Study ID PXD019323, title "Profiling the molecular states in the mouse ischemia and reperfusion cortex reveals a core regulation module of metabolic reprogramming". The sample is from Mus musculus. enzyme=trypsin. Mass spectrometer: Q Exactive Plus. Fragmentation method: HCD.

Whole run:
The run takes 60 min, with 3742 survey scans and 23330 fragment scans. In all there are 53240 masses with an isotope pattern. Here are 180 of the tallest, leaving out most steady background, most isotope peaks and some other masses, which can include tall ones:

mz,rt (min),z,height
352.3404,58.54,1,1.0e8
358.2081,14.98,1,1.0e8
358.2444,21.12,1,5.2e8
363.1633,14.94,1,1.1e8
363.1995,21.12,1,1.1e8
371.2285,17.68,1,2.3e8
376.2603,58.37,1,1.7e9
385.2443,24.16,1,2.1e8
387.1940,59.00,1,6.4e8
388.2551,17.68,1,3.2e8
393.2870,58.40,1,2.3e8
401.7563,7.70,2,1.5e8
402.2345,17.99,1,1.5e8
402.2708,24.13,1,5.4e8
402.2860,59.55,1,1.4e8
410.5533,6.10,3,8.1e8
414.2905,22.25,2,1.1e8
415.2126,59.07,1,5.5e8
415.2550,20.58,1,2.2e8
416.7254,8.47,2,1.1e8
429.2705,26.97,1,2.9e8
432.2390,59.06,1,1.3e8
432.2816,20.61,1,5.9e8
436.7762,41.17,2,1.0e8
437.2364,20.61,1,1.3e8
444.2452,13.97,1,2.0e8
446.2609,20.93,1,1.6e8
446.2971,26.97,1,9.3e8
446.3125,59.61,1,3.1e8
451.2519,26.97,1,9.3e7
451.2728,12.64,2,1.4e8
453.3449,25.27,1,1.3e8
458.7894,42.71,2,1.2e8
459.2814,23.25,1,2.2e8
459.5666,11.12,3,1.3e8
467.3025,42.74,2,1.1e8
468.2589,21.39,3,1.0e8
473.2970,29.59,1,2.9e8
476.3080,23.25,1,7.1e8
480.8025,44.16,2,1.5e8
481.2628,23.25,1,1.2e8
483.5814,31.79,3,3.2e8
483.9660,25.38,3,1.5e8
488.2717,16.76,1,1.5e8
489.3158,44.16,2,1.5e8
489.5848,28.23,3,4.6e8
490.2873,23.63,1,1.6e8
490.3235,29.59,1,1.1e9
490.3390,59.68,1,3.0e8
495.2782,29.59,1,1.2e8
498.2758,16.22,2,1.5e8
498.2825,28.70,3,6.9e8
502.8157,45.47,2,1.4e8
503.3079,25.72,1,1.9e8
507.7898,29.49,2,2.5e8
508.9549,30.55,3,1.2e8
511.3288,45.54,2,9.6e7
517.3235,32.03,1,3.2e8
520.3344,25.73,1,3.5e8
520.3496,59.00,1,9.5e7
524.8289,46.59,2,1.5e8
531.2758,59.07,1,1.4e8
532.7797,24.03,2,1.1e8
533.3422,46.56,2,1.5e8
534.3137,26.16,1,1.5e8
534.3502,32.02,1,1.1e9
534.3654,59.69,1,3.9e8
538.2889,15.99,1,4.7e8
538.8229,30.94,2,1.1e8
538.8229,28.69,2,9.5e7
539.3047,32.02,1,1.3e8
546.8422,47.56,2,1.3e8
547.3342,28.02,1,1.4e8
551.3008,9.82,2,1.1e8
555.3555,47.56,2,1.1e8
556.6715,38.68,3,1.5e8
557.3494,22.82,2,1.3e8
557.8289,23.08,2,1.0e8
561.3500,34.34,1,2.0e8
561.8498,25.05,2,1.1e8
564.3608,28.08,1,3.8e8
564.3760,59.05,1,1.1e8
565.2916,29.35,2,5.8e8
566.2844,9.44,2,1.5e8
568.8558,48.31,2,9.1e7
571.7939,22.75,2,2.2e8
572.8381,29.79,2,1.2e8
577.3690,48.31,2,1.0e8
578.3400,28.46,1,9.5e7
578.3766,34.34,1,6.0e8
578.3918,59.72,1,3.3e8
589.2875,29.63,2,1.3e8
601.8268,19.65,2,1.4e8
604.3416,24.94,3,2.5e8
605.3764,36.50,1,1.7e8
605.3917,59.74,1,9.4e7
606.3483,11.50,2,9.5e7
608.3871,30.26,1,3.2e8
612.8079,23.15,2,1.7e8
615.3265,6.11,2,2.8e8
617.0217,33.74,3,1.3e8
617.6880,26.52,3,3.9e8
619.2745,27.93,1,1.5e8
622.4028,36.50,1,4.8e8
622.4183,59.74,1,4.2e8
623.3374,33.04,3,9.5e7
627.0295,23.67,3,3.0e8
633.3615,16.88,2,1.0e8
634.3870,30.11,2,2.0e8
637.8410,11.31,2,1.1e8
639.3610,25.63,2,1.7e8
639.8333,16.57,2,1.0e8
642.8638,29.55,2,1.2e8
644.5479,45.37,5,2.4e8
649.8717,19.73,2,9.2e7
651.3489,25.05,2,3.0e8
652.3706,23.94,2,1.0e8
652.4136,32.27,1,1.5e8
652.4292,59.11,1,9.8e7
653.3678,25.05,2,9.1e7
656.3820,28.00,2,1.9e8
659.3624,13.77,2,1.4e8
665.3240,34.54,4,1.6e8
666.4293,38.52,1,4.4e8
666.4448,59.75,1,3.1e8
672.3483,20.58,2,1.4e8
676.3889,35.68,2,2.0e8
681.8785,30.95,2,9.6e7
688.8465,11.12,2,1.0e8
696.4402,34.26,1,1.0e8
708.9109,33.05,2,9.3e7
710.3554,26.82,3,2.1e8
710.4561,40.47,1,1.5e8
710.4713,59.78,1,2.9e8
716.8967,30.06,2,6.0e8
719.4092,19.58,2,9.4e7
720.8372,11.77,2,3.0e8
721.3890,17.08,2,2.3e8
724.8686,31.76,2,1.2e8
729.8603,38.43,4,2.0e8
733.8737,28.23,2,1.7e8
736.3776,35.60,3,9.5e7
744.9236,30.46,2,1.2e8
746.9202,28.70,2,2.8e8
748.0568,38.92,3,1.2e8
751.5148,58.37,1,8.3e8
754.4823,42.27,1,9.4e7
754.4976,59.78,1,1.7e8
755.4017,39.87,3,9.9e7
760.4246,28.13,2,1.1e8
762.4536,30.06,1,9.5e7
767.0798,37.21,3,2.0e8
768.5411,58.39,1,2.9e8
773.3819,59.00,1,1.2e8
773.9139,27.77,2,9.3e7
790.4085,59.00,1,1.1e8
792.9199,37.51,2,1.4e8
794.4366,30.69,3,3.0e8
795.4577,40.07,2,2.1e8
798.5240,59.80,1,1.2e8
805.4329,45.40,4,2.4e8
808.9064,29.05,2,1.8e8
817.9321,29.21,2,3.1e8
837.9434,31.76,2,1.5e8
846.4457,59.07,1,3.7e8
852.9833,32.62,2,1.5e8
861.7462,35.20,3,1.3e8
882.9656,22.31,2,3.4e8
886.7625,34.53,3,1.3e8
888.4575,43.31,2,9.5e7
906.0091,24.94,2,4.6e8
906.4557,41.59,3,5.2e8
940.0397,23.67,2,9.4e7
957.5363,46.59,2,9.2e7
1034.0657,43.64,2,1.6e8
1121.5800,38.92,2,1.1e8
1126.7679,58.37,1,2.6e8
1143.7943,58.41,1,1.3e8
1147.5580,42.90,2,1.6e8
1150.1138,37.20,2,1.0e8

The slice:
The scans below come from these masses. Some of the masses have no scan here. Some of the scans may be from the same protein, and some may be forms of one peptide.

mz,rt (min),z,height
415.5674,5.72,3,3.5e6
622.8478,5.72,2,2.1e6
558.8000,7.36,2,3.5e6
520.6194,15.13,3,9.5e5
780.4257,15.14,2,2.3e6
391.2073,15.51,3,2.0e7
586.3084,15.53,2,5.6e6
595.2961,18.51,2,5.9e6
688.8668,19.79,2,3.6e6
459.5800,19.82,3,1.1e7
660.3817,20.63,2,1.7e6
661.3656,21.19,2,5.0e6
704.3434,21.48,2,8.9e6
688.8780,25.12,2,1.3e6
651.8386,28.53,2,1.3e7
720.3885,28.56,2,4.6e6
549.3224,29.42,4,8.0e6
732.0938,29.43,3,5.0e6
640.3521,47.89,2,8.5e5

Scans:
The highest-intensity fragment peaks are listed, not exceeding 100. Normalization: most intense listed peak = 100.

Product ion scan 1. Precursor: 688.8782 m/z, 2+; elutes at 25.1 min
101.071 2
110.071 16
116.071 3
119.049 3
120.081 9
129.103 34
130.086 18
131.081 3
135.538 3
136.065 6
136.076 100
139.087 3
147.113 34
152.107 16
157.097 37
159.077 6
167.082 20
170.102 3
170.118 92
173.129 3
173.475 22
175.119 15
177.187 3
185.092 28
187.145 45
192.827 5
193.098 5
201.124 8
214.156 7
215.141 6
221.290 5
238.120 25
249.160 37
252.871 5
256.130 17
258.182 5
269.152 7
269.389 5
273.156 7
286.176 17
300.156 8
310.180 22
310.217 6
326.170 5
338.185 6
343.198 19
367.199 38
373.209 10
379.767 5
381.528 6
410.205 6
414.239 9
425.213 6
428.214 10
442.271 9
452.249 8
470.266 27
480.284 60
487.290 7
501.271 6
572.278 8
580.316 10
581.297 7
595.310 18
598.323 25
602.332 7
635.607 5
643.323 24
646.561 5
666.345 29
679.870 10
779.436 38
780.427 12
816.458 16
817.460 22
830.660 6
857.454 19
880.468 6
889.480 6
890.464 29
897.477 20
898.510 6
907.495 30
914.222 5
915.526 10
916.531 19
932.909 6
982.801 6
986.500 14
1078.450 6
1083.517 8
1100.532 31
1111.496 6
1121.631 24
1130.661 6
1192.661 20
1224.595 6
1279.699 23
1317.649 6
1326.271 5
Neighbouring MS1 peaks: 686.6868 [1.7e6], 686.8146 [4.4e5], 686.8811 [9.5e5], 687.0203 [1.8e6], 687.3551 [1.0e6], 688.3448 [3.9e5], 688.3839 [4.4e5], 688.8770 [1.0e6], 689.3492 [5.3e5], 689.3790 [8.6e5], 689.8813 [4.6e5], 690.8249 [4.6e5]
Candidate peptides:
1) PSAK[hydroxyisobutyryl]QLADIGYK (0.90)
Fragment assignments:
136.076  imm. Y
480.284  y(4)+
367.199  y(3)+
779.436  y(7)+
157.097  a(2)+
129.103  y(1)-H2O+
147.113  y(1)+
907.495  y(8)+
890.464  y(8)-NH3+
666.345  y(6)+
185.092  b(2)+
470.266  b(4)+
238.120  b(3)-H2O+
598.323  b(5)+
1121.631  y(9)+
1279.699  y(11)+
310.180  y(2)+
897.477  b(8)+
1192.661  y(10)+
167.082  b(2)-H2O+
343.198  internal-K[hydroxyisobutyryl]Q
595.310  y(5)+
130.086  y(1)-NH3+
286.176  internal-AK[hydroxyisobutyryl]
256.130  b(3)+
373.209  internal-SAK[hydroxyisobutyryl]
679.870  precursor-H2O++
428.214  internal-QLAD
580.316  b(5)-H2O+
414.239  internal-AK[hydroxyisobutyryl]Q
442.271  a(4)+
452.249  b(4)-H2O+
300.156  internal-LAD
581.297  b(5)-NH3+
889.480  y(8)-H2O+
501.271  internal-SAK[hydroxyisobutyryl]Q
159.077  internal-SA
258.182  internal-AK[hydroxyisobutyryl]-CO
131.081  internal-SA-CO
101.071  imm. Q

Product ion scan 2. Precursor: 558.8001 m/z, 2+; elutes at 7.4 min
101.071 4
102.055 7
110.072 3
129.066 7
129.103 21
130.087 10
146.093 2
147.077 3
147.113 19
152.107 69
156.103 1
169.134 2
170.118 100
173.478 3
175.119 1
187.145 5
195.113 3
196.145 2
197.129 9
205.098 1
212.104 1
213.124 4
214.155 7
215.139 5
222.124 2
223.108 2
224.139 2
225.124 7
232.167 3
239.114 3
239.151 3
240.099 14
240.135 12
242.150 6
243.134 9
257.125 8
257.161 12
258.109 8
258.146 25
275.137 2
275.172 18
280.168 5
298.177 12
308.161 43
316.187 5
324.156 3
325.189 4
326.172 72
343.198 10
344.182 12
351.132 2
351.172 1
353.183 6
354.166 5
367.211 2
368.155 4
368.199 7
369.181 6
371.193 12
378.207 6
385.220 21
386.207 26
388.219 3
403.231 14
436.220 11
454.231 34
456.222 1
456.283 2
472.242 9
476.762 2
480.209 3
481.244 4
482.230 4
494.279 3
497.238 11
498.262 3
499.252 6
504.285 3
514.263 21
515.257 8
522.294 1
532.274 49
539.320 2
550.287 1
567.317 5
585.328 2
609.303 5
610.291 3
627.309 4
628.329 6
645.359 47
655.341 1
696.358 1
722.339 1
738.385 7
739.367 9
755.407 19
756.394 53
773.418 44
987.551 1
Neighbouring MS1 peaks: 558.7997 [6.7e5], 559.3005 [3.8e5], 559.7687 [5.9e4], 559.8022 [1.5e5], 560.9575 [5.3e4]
Candidate peptides:
1) EK[hydroxyisobutyryl]QIEQQK (0.90)
Fragment assignments:
326.172  b(2)-H2O+
756.394  y(6)-NH3+
532.274  y(4)+
645.359  y(5)+
773.418  y(6)+
454.231  b(3)-H2O+
386.207  y(3)-NH3+
258.146  y(2)-NH3+
514.263  y(4)-H2O+
129.103  y(1)-H2O+
385.220  y(3)-H2O+
755.407  y(6)-H2O+
147.113  y(1)+
275.172  y(2)+
403.231  y(3)+
240.099  internal-EQ-H2O
344.182  b(2)+
371.193  internal-QIE
257.161  y(2)-H2O+
130.087  y(1)-NH3+
343.198  internal-K[hydroxyisobutyryl]Q
472.242  b(3)+
243.134  internal-IE
258.109  internal-EQ
257.125  internal-QQ
214.155  internal-QI-CO
225.124  internal-IE-H2O
102.055  a(1)+
499.252  internal-QIEQ
353.183  internal-QIE-H2O
378.207  y(6)-H2O++
242.150  internal-QI
628.329  y(5)-NH3+
316.187  a(2)+
215.139  internal-IE-CO
567.317  b(4)-H2O+
101.071  imm. Q
494.279  y(7)++
585.328  b(4)+
456.283  internal-K[hydroxyisobutyryl]QI
987.551  y(7)+
550.287  precursor-NH3++
696.358  b(5)-H2O+

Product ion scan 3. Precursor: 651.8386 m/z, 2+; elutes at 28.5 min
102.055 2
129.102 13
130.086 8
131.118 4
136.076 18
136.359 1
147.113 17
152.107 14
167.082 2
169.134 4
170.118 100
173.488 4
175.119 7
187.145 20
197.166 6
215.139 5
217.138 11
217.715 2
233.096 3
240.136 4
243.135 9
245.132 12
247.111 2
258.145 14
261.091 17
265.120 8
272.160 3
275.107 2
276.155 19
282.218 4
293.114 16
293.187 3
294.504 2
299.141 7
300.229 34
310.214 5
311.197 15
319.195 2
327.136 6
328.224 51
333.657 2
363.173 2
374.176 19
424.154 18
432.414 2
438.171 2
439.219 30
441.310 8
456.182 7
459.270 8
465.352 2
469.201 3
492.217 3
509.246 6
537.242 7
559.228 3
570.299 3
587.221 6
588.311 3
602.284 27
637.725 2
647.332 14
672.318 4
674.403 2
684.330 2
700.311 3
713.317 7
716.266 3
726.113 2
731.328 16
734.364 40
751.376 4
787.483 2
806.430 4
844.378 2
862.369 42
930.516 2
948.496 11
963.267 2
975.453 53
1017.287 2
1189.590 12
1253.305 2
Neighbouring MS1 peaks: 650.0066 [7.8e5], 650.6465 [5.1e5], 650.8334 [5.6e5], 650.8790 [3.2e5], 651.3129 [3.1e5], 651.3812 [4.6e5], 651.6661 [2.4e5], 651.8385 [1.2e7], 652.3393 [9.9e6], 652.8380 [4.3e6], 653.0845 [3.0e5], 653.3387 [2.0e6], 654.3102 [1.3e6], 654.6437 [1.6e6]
Candidate peptides:
1) LK[hydroxyisobutyryl]IMEYYEK (0.90)
Fragment assignments:
975.453  y(7)+
328.224  b(2)+
862.369  y(6)+
300.229  a(2)+
439.219  y(3)+
602.284  y(4)+
374.176  internal-IME
276.155  y(2)+
424.154  internal-MEY
136.076  imm. Y
261.091  internal-ME
147.113  y(1)+
731.328  y(5)+
293.114  internal-EY
311.197  b(2)-NH3+
258.145  y(2)-H2O+
129.102  y(1)-H2O+
245.132  internal-IM
1189.590  y(8)+
217.138  internal-IM-CO
441.310  b(3)+
130.086  y(1)-NH3+
265.120  internal-EY-CO
537.242  internal-IMEY
713.317  y(5)-H2O+
299.141  internal-YY-CO
327.136  internal-YY
587.221  internal-MEYY
310.214  b(2)-H2O+
233.096  internal-ME-CO
588.311  internal-K[hydroxyisobutyryl]IME
102.055  imm. E

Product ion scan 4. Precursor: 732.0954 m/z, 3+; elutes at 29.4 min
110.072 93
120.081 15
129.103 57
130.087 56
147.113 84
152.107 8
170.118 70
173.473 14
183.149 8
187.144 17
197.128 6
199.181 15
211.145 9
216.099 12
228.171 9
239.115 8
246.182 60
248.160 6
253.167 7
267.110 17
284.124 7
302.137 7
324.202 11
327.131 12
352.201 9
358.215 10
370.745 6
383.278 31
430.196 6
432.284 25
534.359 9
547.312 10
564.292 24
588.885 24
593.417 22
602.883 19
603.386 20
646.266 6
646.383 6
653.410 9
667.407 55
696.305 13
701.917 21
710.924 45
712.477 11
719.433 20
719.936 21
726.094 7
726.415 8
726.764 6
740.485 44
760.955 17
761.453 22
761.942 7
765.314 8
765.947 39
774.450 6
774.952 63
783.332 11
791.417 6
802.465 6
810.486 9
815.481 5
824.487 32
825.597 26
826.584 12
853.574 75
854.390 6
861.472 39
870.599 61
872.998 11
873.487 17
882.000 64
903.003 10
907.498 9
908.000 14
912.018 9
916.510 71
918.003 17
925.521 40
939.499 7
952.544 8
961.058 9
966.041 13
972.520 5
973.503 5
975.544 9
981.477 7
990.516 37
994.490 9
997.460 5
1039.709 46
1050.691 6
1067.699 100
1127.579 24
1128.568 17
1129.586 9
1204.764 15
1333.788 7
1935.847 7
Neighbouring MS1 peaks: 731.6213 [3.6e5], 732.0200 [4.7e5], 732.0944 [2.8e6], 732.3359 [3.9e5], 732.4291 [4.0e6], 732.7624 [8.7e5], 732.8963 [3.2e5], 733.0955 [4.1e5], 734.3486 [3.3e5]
Candidate peptides:
1) IIRPIFLK[hydroxyisobutyryl]HESQVDSVVK (0.90)
Fragment assignments:
1067.699  b(8)+
110.072  imm. H
147.113  y(1)+
853.574  b(7)+
916.510  b(15)-H2O++
882.000  b(14)++
774.952  b(12)++
246.182  y(2)+
129.103  y(1)-H2O+
130.087  y(1)-NH3+
667.407  b(10)++
1039.709  a(8)+
710.924  b(11)++
740.485  b(6)+
925.521  b(15)++
765.947  b(12)-H2O++
861.472  y(8)+
990.516  y(9)+
824.487  b(13)++
383.278  b(3)+
432.284  y(4)+
1127.579  y(10)+
564.292  y(10)++
593.417  b(5)+
701.917  b(11)-H2O++
603.386  b(9)++ iso1
602.883  b(9)++
873.487  b(14)-NH3++
267.110  internal-HE
1204.764  b(9)+
120.081  imm. F
199.181  a(2)+
966.041  b(16)-H2O++
216.099  internal-SQ
872.998  b(14)-H2O++
324.202  internal-K[hydroxyisobutyryl]H-CO
547.312  y(5)+
358.215  internal-PIF
228.171  y(2)-H2O+
975.544  y(16)-H2O++
534.359  b(8)++
211.145  internal-PI
352.201  internal-K[hydroxyisobutyryl]H
239.115  internal-HE-CO
183.149  internal-PI-CO
726.415  precursor-NH3+++
302.137  internal-VDS
284.124  internal-VDS-H2O
726.094  precursor-H2O+++
646.383  y(6)+
430.196  internal-SQVD
370.745  b(6)++
774.450  y(7)+
815.481  b(13)-H2O++

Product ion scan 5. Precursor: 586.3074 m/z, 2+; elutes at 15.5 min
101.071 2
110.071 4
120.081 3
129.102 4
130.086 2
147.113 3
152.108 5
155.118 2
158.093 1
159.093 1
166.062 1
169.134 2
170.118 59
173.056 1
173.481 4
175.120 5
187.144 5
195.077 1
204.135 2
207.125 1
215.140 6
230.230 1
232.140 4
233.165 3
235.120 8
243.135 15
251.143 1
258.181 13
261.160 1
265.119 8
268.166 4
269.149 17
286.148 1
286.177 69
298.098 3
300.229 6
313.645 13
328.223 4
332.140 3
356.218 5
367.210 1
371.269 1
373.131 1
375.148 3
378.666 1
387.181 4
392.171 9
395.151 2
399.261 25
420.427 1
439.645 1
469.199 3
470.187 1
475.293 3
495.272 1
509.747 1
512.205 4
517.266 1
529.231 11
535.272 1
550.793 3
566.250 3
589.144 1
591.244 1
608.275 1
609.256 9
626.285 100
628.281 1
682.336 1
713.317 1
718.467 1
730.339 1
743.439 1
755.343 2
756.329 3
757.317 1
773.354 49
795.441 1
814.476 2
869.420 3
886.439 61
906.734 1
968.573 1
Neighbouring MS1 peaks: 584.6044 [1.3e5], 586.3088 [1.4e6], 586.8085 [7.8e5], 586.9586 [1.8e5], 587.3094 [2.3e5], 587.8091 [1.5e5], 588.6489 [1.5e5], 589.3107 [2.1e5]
Candidate peptides:
1) AK[hydroxyisobutyryl]LFPHC[Carbamidomethyl]GR (0.90)
Fragment assignments:
626.285  y(5)+
286.177  b(2)+
886.439  y(7)+
773.354  y(6)+
399.261  b(3)+
269.149  b(2)-NH3+
313.645  y(5)++
258.181  a(2)+
529.231  y(4)+
392.171  y(3)+
609.256  y(5)-NH3+
235.120  internal-PH
265.119  y(4)++
300.229  internal-K[hydroxyisobutyryl]L-CO
175.120  y(1)+
232.140  y(2)+
110.071  imm. H
328.223  internal-K[hydroxyisobutyryl]L
512.205  y(4)-NH3+
387.181  y(6)++
268.166  b(2)-H2O+
550.793  y(8)++
756.329  y(6)-NH3+
298.098  internal-HC[Carbamidomethyl]
120.081  imm. F
375.148  y(3)-NH3+
475.293  internal-K[hydroxyisobutyryl]LF
233.165  internal-LF-CO
869.420  y(7)-NH3+
395.151  internal-PHC[Carbamidomethyl]
261.160  internal-LF
371.269  a(3)+
158.093  y(1)-NH3+
495.272  internal-LFPH
207.125  internal-PH-CO
378.666  y(6)-NH3++

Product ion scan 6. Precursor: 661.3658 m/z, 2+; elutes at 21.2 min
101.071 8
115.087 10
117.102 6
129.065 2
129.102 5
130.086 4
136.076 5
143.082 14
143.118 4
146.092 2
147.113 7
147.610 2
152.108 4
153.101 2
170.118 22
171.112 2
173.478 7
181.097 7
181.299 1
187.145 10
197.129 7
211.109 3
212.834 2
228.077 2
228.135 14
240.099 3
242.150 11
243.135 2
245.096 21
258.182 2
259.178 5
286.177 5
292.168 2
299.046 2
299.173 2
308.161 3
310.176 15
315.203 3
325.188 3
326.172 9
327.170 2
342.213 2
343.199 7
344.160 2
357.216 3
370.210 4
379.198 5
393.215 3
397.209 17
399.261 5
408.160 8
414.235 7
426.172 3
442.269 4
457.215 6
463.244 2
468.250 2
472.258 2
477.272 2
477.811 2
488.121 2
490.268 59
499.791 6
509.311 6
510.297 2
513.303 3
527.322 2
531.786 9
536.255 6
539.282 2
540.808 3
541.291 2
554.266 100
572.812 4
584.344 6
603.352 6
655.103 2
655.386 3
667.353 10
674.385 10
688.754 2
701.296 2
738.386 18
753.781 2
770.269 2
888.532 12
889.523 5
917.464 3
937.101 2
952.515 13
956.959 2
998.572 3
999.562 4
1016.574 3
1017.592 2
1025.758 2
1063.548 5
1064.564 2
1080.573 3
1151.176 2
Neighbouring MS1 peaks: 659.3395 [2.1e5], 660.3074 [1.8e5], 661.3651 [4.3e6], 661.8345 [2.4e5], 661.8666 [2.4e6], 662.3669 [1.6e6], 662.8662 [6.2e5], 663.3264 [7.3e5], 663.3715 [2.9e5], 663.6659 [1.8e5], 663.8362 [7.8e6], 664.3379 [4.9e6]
Candidate peptides:
1) AAVQK[hydroxyisobutyryl]AIPM[Oxidation]YK (0.90)
Fragment assignments:
554.266  y(4)+
490.268  y(4)-CH4SO+
738.386  y(6)+
310.176  y(2)+
143.082  b(2)+
952.515  y(7)+
242.150  b(3)+
115.087  a(2)+
674.385  y(6)-CH4SO+
667.353  y(5)+
101.071  imm. Q
408.160  internal-PM[Oxidation]Y
147.113  y(1)+
414.235  internal-QK[hydroxyisobutyryl]A
603.352  y(5)-CH4SO+
457.215  y(3)+
584.344  b(5)+
536.255  y(4)-H2O+
399.261  internal-K[hydroxyisobutyryl]AI
129.102  y(1)-H2O+
1063.548  y(8)-NH3+
136.076  imm. Y
442.269  internal-VQK[hydroxyisobutyryl]
130.086  y(1)-NH3+
370.210  b(4)+
513.303  internal-AVQK[hydroxyisobutyryl]
1016.574  y(8)-CH4SO+
393.215  y(3)-CH4SO+
1080.573  y(8)+
655.386  b(6)+
468.250  y(7)-NH3++
527.322  internal-QK[hydroxyisobutyryl]AI
299.173  internal-AVQ
292.168  y(2)-H2O+
342.213  a(4)+

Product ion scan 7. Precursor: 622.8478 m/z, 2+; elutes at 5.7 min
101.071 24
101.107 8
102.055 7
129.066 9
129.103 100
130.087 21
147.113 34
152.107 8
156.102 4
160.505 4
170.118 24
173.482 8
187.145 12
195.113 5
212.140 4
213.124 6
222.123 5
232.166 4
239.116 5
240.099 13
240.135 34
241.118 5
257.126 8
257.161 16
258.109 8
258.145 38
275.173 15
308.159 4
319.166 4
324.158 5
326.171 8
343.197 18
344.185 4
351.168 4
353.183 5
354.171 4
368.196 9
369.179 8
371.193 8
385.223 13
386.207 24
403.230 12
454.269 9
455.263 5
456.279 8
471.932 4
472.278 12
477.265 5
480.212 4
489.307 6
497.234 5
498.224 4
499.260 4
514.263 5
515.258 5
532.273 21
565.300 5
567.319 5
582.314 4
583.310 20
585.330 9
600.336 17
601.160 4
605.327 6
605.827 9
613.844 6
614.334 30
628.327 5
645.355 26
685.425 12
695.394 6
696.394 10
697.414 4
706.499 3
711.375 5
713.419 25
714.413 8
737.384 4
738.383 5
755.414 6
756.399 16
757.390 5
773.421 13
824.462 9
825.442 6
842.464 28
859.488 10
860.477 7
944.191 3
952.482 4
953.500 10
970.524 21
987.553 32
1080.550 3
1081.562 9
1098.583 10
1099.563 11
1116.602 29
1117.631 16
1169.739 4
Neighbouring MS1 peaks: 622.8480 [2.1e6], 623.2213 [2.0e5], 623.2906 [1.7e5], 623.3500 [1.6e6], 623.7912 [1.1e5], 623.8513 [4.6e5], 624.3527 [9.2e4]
Relative to scan 2, this peptide measures about 128.10 Da heavier. Recurring here: scan 2's y(1)+, y(2)+, y(3)+, y(4)+, y(5)+, y(6)+ and y(7)+. Shifted by that mass: that scan's b(2)+ to 472.278 (b(3)+ here), b(3)+ to 600.336 (b(4)+ here), b(4)+ to 713.419 (b(5)+ here).
Candidate peptides:
1) KEK[hydroxyisobutyryl]QIEQQK (0.90)
Fragment assignments:
129.103  y(1)-H2O+
258.145  b(2)+
240.135  b(2)-H2O+
147.113  y(1)+
987.553  y(7)+
614.334  precursor-NH3++
1116.602  y(8)+
842.464  b(6)+
645.355  y(5)+
713.419  b(5)+
386.207  y(3)-NH3+
101.071  imm. Q
532.273  y(4)+
970.524  b(7)+
130.087  y(1)-NH3+
583.310  b(4)-NH3+
343.197  internal-K[hydroxyisobutyryl]Q
600.336  b(4)+
257.161  y(2)-H2O+
756.399  y(6)-NH3+
275.173  y(2)+
385.223  y(3)-H2O+
240.099  internal-EQ-H2O
773.421  y(6)+
472.278  b(3)+
685.425  a(5)+
403.230  y(3)+
1099.563  y(8)-NH3+
953.500  b(7)-NH3+
696.394  b(5)-NH3+
1098.583  b(8)+
1081.562  b(8)-NH3+
585.330  internal-EK[hydroxyisobutyryl]QI
454.269  b(3)-H2O+
326.171  internal-EK[hydroxyisobutyryl]-H2O
258.109  internal-EQ
101.107  a(1)+
371.193  internal-QIE
257.126  internal-QQ
102.055  imm. E
613.844  precursor-H2O++
825.442  b(6)-NH3+
755.414  y(6)-H2O+
514.263  y(4)-H2O+
628.327  y(5)-NH3+
241.118  b(2)-NH3+
353.183  internal-QIE-H2O
344.185  internal-EK[hydroxyisobutyryl]

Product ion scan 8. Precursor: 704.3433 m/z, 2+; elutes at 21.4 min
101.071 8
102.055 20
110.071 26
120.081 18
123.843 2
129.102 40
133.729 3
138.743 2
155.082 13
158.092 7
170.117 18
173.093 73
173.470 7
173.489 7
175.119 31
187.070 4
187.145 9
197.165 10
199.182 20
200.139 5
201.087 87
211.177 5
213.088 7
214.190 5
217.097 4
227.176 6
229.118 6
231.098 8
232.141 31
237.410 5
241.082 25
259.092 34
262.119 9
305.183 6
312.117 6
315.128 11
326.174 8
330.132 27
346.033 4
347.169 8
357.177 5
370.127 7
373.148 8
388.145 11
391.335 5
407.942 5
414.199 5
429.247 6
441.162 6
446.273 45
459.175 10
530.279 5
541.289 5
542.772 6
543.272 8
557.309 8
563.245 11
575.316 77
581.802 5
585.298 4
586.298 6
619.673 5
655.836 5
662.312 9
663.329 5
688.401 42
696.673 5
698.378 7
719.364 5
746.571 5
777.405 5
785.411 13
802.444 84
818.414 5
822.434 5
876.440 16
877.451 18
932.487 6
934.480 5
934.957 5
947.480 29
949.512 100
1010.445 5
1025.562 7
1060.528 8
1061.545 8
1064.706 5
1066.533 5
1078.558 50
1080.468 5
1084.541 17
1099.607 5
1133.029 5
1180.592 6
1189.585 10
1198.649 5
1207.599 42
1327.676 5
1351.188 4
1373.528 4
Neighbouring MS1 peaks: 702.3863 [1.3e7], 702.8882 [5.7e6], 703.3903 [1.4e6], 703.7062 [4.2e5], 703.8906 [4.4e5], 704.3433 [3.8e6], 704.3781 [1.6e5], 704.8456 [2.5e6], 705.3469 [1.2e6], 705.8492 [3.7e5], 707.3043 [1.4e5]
Candidate peptides:
1) AEEEFNIEK[hydroxyisobutyryl]GR (0.90)
Fragment assignments:
949.512  y(7)+
201.087  b(2)+
802.444  y(6)+
575.316  y(4)+
173.093  a(2)+
1078.558  y(8)+
446.273  y(3)+
688.401  y(5)+
1207.599  y(9)+
259.092  internal-EE
175.119  y(1)+
232.141  y(2)+
330.132  b(3)+
241.082  internal-EE-H2O
102.055  imm. E
120.081  imm. F
785.411  y(6)-NH3+
1189.585  y(9)-H2O+
459.175  b(4)+
262.119  internal-FN
557.309  y(4)-H2O+
231.098  internal-EE-CO
158.092  y(1)-NH3+
312.117  b(3)-H2O+
932.487  y(7)-NH3+
441.162  b(4)-H2O+
429.247  y(3)-NH3+
357.177  internal-NIE

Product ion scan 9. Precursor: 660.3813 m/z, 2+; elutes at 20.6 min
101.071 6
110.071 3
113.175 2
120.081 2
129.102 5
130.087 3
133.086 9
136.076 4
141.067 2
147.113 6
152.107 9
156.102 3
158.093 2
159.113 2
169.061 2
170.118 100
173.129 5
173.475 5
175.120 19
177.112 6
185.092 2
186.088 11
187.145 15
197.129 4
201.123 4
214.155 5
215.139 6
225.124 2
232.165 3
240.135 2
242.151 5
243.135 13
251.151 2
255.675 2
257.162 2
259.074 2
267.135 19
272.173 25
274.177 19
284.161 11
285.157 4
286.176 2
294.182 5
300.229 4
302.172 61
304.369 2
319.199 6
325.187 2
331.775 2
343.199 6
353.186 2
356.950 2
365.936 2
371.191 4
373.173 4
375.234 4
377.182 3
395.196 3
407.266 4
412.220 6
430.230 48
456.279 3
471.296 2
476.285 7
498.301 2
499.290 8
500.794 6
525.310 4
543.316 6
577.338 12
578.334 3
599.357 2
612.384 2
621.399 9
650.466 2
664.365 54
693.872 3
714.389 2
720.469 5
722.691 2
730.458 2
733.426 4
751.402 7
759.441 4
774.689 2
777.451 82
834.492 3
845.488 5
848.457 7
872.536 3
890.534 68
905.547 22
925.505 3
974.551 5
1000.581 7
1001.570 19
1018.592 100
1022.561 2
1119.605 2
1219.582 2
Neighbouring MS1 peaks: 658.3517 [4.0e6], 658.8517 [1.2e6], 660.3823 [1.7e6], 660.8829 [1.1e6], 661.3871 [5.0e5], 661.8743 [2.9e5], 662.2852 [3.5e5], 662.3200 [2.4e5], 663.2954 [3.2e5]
Candidate peptides:
1) SK[hydroxyisobutyryl]QILSTTTVR (0.90)
Fragment assignments:
1018.592  y(9)+
777.451  y(7)+
890.534  y(8)+
302.172  b(2)+
664.365  y(6)+
430.230  b(3)+
274.177  a(2)+
1001.570  y(9)-NH3+
175.120  y(1)+
577.338  y(5)+
284.161  b(2)-H2O+
1000.581  y(9)-H2O+
476.285  y(4)+
343.199  internal-K[hydroxyisobutyryl]Q
500.794  y(9)-H2O++
101.071  imm. Q
543.316  b(4)+
412.220  b(3)-H2O+
214.155  internal-QI-CO
173.129  internal-LS-CO
242.151  internal-QI
375.234  y(3)+
201.123  internal-LS
759.441  y(7)-H2O+
525.310  b(4)-H2O+
158.093  y(1)-NH3+
257.162  y(2)-NH3+

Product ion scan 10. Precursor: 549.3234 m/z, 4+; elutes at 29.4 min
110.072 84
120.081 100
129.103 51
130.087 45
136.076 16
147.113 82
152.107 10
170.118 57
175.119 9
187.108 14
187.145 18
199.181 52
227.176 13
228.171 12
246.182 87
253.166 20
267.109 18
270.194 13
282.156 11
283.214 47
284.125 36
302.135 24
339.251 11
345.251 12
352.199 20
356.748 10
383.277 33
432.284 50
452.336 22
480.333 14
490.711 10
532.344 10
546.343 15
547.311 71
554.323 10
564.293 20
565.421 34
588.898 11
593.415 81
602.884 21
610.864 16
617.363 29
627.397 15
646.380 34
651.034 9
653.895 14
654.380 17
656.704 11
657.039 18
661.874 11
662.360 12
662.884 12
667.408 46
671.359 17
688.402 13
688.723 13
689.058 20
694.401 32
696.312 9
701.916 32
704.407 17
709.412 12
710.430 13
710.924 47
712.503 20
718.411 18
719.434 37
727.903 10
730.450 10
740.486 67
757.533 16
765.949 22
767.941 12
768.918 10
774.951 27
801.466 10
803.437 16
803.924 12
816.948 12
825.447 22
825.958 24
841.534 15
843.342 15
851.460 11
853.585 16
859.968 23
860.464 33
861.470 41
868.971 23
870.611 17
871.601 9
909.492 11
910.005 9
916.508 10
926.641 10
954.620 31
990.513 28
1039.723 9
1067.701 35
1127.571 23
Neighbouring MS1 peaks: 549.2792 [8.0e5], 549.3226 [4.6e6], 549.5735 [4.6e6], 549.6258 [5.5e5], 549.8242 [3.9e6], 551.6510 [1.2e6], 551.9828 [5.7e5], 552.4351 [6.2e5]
Same neutral mass as scan 4, at another charge and at about the same time. Recurring here: scan 4's y(2)+, y(4)+, y(5)+, y(6)+, y(8)+, y(9)+, y(10)+ and y(10)++.
Candidate peptides:
1) IIRPIFLK[hydroxyisobutyryl]HESQVDSVVK (0.90)
Fragment assignments:
120.081  imm. F
246.182  y(2)+
110.072  imm. H
147.113  y(1)+
593.415  b(5)+
547.311  y(5)+
740.486  b(6)+
199.181  a(2)+
129.103  y(1)-H2O+
432.284  y(4)+
710.924  b(11)++
667.408  b(10)++
130.087  y(1)-NH3+
861.470  y(8)+
284.125  internal-VDS-H2O
1067.701  b(8)+
646.380  y(6)+
565.421  a(5)+
383.277  b(3)+
701.916  b(11)-H2O++
694.401  y(17)+++
990.513  y(9)+
774.951  b(12)++
302.135  internal-VDS
1127.571  y(10)+
452.336  a(4)+
765.949  b(12)-H2O++
602.884  b(9)++
352.199  internal-K[hydroxyisobutyryl]H
564.293  y(10)++
657.039  y(16)+++ iso1
267.109  internal-HE
671.359  y(11)++
187.108  internal-SV
480.333  b(4)+
270.194  internal-IR
227.176  b(2)+
345.251  y(3)+
228.171  y(2)-H2O+
656.704  y(16)+++
916.508  b(15)-H2O++
727.903  y(12)++

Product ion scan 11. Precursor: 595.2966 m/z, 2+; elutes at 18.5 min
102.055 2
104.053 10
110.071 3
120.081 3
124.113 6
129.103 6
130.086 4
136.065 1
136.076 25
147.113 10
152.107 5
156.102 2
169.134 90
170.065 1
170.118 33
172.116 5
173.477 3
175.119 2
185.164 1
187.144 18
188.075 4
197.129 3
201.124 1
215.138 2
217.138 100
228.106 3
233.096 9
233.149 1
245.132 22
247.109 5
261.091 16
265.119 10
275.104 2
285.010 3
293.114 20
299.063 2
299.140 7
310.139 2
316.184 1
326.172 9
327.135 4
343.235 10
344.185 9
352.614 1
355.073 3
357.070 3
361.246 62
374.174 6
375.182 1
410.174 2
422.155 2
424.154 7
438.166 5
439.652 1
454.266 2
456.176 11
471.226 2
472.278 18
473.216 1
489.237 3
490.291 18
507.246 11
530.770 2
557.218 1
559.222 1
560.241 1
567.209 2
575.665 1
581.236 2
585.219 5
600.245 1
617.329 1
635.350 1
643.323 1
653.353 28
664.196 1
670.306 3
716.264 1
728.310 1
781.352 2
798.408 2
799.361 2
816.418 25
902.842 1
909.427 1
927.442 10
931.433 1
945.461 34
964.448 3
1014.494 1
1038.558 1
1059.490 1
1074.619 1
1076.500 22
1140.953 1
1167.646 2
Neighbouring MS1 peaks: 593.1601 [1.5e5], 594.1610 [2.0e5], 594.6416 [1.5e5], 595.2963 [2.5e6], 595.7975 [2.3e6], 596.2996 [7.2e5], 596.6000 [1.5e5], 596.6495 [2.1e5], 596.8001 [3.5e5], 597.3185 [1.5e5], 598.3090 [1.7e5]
Candidate peptides:
1) IMEYYEK[hydroxyisobutyryl]K (0.90)
Fragment assignments:
217.138  a(2)+
361.246  y(2)+
945.461  y(6)+
653.353  y(4)+
136.076  imm. Y
816.418  y(5)+
245.132  b(2)+
1076.500  y(7)+
293.114  internal-EY
472.278  y(3)-H2O+
490.291  y(3)+
261.091  internal-ME
507.246  internal-YEK[hydroxyisobutyryl]
456.176  internal-EYY
343.235  y(2)-H2O+
104.053  imm. M
265.119  internal-EY-CO
147.113  y(1)+
927.442  y(6)-H2O+
326.172  internal-EK[hydroxyisobutyryl]-H2O
233.096  internal-ME-CO
344.185  internal-EK[hydroxyisobutyryl]
424.154  internal-MEY
299.140  internal-YY-CO
129.103  y(1)-H2O+
374.174  b(3)+
438.166  internal-EYY-H2O
585.219  internal-EYYE
327.135  internal-YY
130.086  y(1)-NH3+
489.237  internal-YEK[hydroxyisobutyryl]-H2O
670.306  internal-YYEK[hydroxyisobutyryl]
798.408  y(5)-H2O+
275.104  internal-EY-H2O
102.055  imm. E

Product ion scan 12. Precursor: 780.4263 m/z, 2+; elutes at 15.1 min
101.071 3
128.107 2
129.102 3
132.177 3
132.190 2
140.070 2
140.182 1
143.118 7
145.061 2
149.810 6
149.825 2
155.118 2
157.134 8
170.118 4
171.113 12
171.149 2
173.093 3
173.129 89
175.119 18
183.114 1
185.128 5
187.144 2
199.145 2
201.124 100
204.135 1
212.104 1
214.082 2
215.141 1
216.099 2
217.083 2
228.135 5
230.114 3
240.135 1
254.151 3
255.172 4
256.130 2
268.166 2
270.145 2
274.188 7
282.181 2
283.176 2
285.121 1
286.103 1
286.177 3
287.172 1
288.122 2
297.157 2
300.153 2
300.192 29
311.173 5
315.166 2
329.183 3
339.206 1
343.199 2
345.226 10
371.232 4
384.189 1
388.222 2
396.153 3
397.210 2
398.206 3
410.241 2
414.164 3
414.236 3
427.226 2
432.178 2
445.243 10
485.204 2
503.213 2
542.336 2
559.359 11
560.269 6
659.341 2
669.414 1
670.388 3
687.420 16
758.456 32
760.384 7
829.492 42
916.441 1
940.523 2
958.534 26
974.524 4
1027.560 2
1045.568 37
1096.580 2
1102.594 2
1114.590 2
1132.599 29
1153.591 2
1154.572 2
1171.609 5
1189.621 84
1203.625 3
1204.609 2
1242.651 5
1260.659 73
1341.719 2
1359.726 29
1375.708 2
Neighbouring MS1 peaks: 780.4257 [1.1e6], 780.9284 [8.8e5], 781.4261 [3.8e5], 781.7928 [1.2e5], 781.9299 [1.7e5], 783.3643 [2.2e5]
Candidate peptides:
1) TVVAGSSEAAQK[hydroxyisobutyryl]AVR (0.90)
Fragment assignments:
201.124  b(2)+
173.129  a(2)+
1189.621  y(11)+
1260.659  y(12)+
829.492  y(7)+
1045.568  y(9)+
758.456  y(6)+
300.192  b(3)+
1132.599  y(10)+
1359.726  y(13)+
958.534  y(8)+
175.119  y(1)+
687.420  y(5)+
171.113  internal-VA
559.359  y(4)+
345.226  y(3)+
143.118  internal-VA-CO
274.188  y(2)+
1242.651  y(12)-H2O+
228.135  internal-VAG
1171.609  y(11)-H2O+
371.232  b(4)+
101.071  imm. Q
286.177  internal-K[hydroxyisobutyryl]A
670.388  y(5)-NH3+
414.236  internal-AQK[hydroxyisobutyryl]
1341.719  y(13)-H2O+
410.241  b(5)-H2O+
282.181  b(3)-H2O+
199.145  internal-VV
216.099  internal-AGS
940.523  y(8)-H2O+
217.083  internal-SE
171.149  internal-VV-CO
1114.590  y(10)-H2O+
542.336  y(4)-NH3+
1027.560  y(9)-H2O+
145.061  internal-GS
288.122  internal-SEA
315.166  internal-VAGS
343.199  internal-QK[hydroxyisobutyryl]
183.114  b(2)-H2O+

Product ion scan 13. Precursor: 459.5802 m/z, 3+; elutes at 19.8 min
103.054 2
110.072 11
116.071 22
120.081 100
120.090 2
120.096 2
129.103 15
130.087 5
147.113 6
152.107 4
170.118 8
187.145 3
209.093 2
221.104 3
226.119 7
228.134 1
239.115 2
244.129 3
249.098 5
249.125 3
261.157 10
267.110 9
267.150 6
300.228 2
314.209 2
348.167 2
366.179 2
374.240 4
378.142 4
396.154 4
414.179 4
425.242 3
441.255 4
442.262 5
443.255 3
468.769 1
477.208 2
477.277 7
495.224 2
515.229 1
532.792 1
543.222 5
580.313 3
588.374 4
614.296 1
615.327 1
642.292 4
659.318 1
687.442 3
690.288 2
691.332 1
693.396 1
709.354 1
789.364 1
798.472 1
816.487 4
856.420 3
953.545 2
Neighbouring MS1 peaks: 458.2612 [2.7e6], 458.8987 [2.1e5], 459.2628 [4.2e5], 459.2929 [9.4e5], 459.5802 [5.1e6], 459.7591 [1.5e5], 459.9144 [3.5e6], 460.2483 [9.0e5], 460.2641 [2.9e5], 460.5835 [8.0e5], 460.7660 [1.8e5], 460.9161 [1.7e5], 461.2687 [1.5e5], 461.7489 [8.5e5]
Candidate peptides:
1) FFEHEVK[hydroxyisobutyryl]LNK (0.90)
Fragment assignments:
120.081  imm. F
129.103  y(1)-H2O+
110.072  imm. H
261.157  y(2)+
267.110  internal-EH
477.277  y(7)++
267.150  a(2)+
147.113  y(1)+
249.098  internal-EH-H2O
543.222  internal-FEHE
130.087  y(1)-NH3+
396.154  internal-EHE
414.179  internal-FEH
374.240  y(3)+
588.374  y(4)+
816.487  y(6)+
378.142  internal-EHE-H2O
244.129  y(2)-NH3+
687.442  y(5)+
580.313  internal-HEVK[hydroxyisobutyryl]
239.115  internal-EH-CO
366.179  internal-HEV
953.545  y(7)+
314.209  internal-VK[hydroxyisobutyryl]
690.288  b(5)+
495.224  internal-EHEV
348.167  internal-HEV-H2O
532.792  y(8)-H2O++
798.472  y(6)-H2O+
615.327  y(9)++
789.364  b(6)+
468.769  y(7)-NH3++
228.134  internal-LN

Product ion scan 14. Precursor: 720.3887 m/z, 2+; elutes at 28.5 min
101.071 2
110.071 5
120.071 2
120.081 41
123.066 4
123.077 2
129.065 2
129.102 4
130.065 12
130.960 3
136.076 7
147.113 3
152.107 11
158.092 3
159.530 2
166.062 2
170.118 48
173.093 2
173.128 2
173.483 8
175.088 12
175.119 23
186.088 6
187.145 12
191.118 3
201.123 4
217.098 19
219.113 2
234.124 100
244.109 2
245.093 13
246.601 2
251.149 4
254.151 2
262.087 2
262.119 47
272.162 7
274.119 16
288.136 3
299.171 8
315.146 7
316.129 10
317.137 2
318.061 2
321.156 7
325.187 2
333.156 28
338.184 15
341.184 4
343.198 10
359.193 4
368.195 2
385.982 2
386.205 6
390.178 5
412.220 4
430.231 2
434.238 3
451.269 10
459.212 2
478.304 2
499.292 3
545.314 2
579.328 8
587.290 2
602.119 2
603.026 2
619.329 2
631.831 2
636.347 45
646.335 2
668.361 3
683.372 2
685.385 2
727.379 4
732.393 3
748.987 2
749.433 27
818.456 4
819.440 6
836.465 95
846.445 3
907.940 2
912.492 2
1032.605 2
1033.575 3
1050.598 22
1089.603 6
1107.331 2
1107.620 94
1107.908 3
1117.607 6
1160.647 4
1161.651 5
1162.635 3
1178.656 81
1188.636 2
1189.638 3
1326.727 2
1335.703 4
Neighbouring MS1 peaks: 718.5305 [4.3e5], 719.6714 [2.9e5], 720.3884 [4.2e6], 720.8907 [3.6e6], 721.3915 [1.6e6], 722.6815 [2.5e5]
Candidate peptides:
1) NFAGK[hydroxyisobutyryl]SLGQIYR (0.90)
Fragment assignments:
234.124  a(2)+
836.465  y(7)+
1107.620  y(9)+
1178.656  y(10)+
262.119  b(2)+
636.347  y(5)+
120.081  imm. F
333.156  b(3)+
749.433  y(6)+
175.119  y(1)+
1050.598  y(8)+
338.184  y(2)+
245.093  b(2)-NH3+
343.198  internal-AGK[hydroxyisobutyryl]
451.269  y(3)+
316.129  b(3)-NH3+
579.328  y(4)+
299.171  internal-LGQ
321.156  y(2)-NH3+
136.076  imm. Y
272.162  internal-GK[hydroxyisobutyryl]
315.146  b(3)-H2O+
1089.603  y(9)-H2O+
386.205  internal-SLGQ
186.088  internal-GQ
819.440  y(7)-NH3+
1161.651  y(10)-H2O+ iso1
390.178  b(4)+
341.184  internal-GK[hydroxyisobutyryl]S-H2O
818.456  y(7)-H2O+
201.123  internal-SL
359.193  internal-GK[hydroxyisobutyryl]S
1160.647  y(10)-H2O+
191.118  internal-FA-CO
434.238  y(3)-NH3+
158.092  y(1)-NH3+
1033.575  y(8)-NH3+
219.113  internal-FA
173.128  internal-SL-CO
430.231  internal-AGK[hydroxyisobutyryl]S
244.109  b(2)-H2O+
587.290  b(5)-NH3+
129.065  internal-AG
101.071  imm. Q

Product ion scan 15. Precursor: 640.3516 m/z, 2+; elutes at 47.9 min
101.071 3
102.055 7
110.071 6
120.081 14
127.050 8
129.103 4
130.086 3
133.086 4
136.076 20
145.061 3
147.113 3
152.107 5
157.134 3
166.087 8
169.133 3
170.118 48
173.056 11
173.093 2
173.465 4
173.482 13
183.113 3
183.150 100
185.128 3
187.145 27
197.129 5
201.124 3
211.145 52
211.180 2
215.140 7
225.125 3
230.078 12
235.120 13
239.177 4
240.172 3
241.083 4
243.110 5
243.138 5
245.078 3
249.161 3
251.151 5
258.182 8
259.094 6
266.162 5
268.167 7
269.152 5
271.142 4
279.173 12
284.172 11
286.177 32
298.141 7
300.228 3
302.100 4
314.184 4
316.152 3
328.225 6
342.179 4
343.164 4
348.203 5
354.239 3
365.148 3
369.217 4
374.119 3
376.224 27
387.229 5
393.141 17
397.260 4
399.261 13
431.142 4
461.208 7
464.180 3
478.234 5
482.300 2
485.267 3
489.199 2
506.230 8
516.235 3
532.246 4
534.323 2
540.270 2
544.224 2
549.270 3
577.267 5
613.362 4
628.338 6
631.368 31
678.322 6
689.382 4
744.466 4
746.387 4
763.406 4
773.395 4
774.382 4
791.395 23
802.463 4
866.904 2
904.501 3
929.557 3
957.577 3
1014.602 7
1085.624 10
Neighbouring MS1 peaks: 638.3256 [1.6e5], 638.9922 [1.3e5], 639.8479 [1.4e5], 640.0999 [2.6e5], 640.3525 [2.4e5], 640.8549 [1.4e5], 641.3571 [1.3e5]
Candidate peptides:
1) AK[hydroxyisobutyryl]IDNYIPIF (0.90)
Fragment assignments:
286.177  b(2)+
376.224  y(3)+
791.395  b(6)+
136.076  imm. Y
393.141  internal-DNY
120.081  imm. F
399.261  b(3)+
279.173  y(2)+
166.087  y(1)+
258.182  a(2)+
268.167  b(2)-H2O+
628.338  b(5)+
269.152  b(2)-NH3+
343.164  internal-IDN
763.406  a(6)+

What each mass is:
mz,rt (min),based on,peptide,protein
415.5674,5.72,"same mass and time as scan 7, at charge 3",KEK[hydroxyisobutyryl]QIEQQK,Atp6v1e1 (or a close relative)
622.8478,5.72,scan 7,KEK[hydroxyisobutyryl]QIEQQK,Atp6v1e1 (or a close relative)
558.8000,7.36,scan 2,EK[hydroxyisobutyryl]QIEQQK,Atp6v1e1 (or a close relative)
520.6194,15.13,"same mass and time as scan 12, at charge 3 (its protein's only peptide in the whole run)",TVVAGSSEAAQK[hydroxyisobutyryl]AVR,Ddah2 (rests on one peptide)
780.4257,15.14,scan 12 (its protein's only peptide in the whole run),TVVAGSSEAAQK[hydroxyisobutyryl]AVR,Ddah2 (rests on one peptide)
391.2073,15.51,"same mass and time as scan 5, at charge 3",AK[hydroxyisobutyryl]LFPHC[Carbamidomethyl]GR,Atp6v0d1
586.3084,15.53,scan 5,AK[hydroxyisobutyryl]LFPHC[Carbamidomethyl]GR,Atp6v0d1
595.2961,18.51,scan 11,IMEYYEK[hydroxyisobutyryl]K,Atp6v1e1
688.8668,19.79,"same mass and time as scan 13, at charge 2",FFEHEVK[hydroxyisobutyryl]LNK,Atp6v0d1
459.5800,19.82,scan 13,FFEHEVK[hydroxyisobutyryl]LNK,Atp6v0d1
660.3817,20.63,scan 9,SK[hydroxyisobutyryl]QILSTTTVR,Slc17a6
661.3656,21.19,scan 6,AAVQK[hydroxyisobutyryl]AIPM[Oxidation]YK,Atp6v1e1
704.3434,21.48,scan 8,AEEEFNIEK[hydroxyisobutyryl]GR,Atp6v1e1 (or a close relative)
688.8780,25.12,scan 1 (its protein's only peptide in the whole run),PSAK[hydroxyisobutyryl]QLADIGYK,Cox14 (rests on one peptide)
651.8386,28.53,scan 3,LK[hydroxyisobutyryl]IMEYYEK,Atp6v1e1
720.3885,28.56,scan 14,NFAGK[hydroxyisobutyryl]SLGQIYR,Slc17a6
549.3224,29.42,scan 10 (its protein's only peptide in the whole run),IIRPIFLK[hydroxyisobutyryl]HESQVDSVVK,Reep5 (rests on one peptide)
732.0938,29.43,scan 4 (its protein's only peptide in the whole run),IIRPIFLK[hydroxyisobutyryl]HESQVDSVVK,Reep5 (rests on one peptide)
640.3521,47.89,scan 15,AK[hydroxyisobutyryl]IDNYIPIF,Atp6v0d1

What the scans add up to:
- Scans 2, 3, 6, 7, 8 and 11: 6 peptides of V-type proton ATPase subunit E 1 (Atp6v1e1, P50518). These scans cover residues 34-44, 51-68 and 146-156 of its 226 residues. 3 of the peptides could also come from a close relative.
- Scans 5, 13 and 15: 3 peptides of V-type proton ATPase subunit d 1 (Atp6v0d1, P51863). These scans cover residues 238-246, 294-303 and 342-351 of its 351 residues.
- Scans 9 and 14: 2 peptides of Vesicular glutamate transporter 2 (Slc17a6, Q8BLE7). These scans cover residues 18-29 and 375-385 of its 582 residues.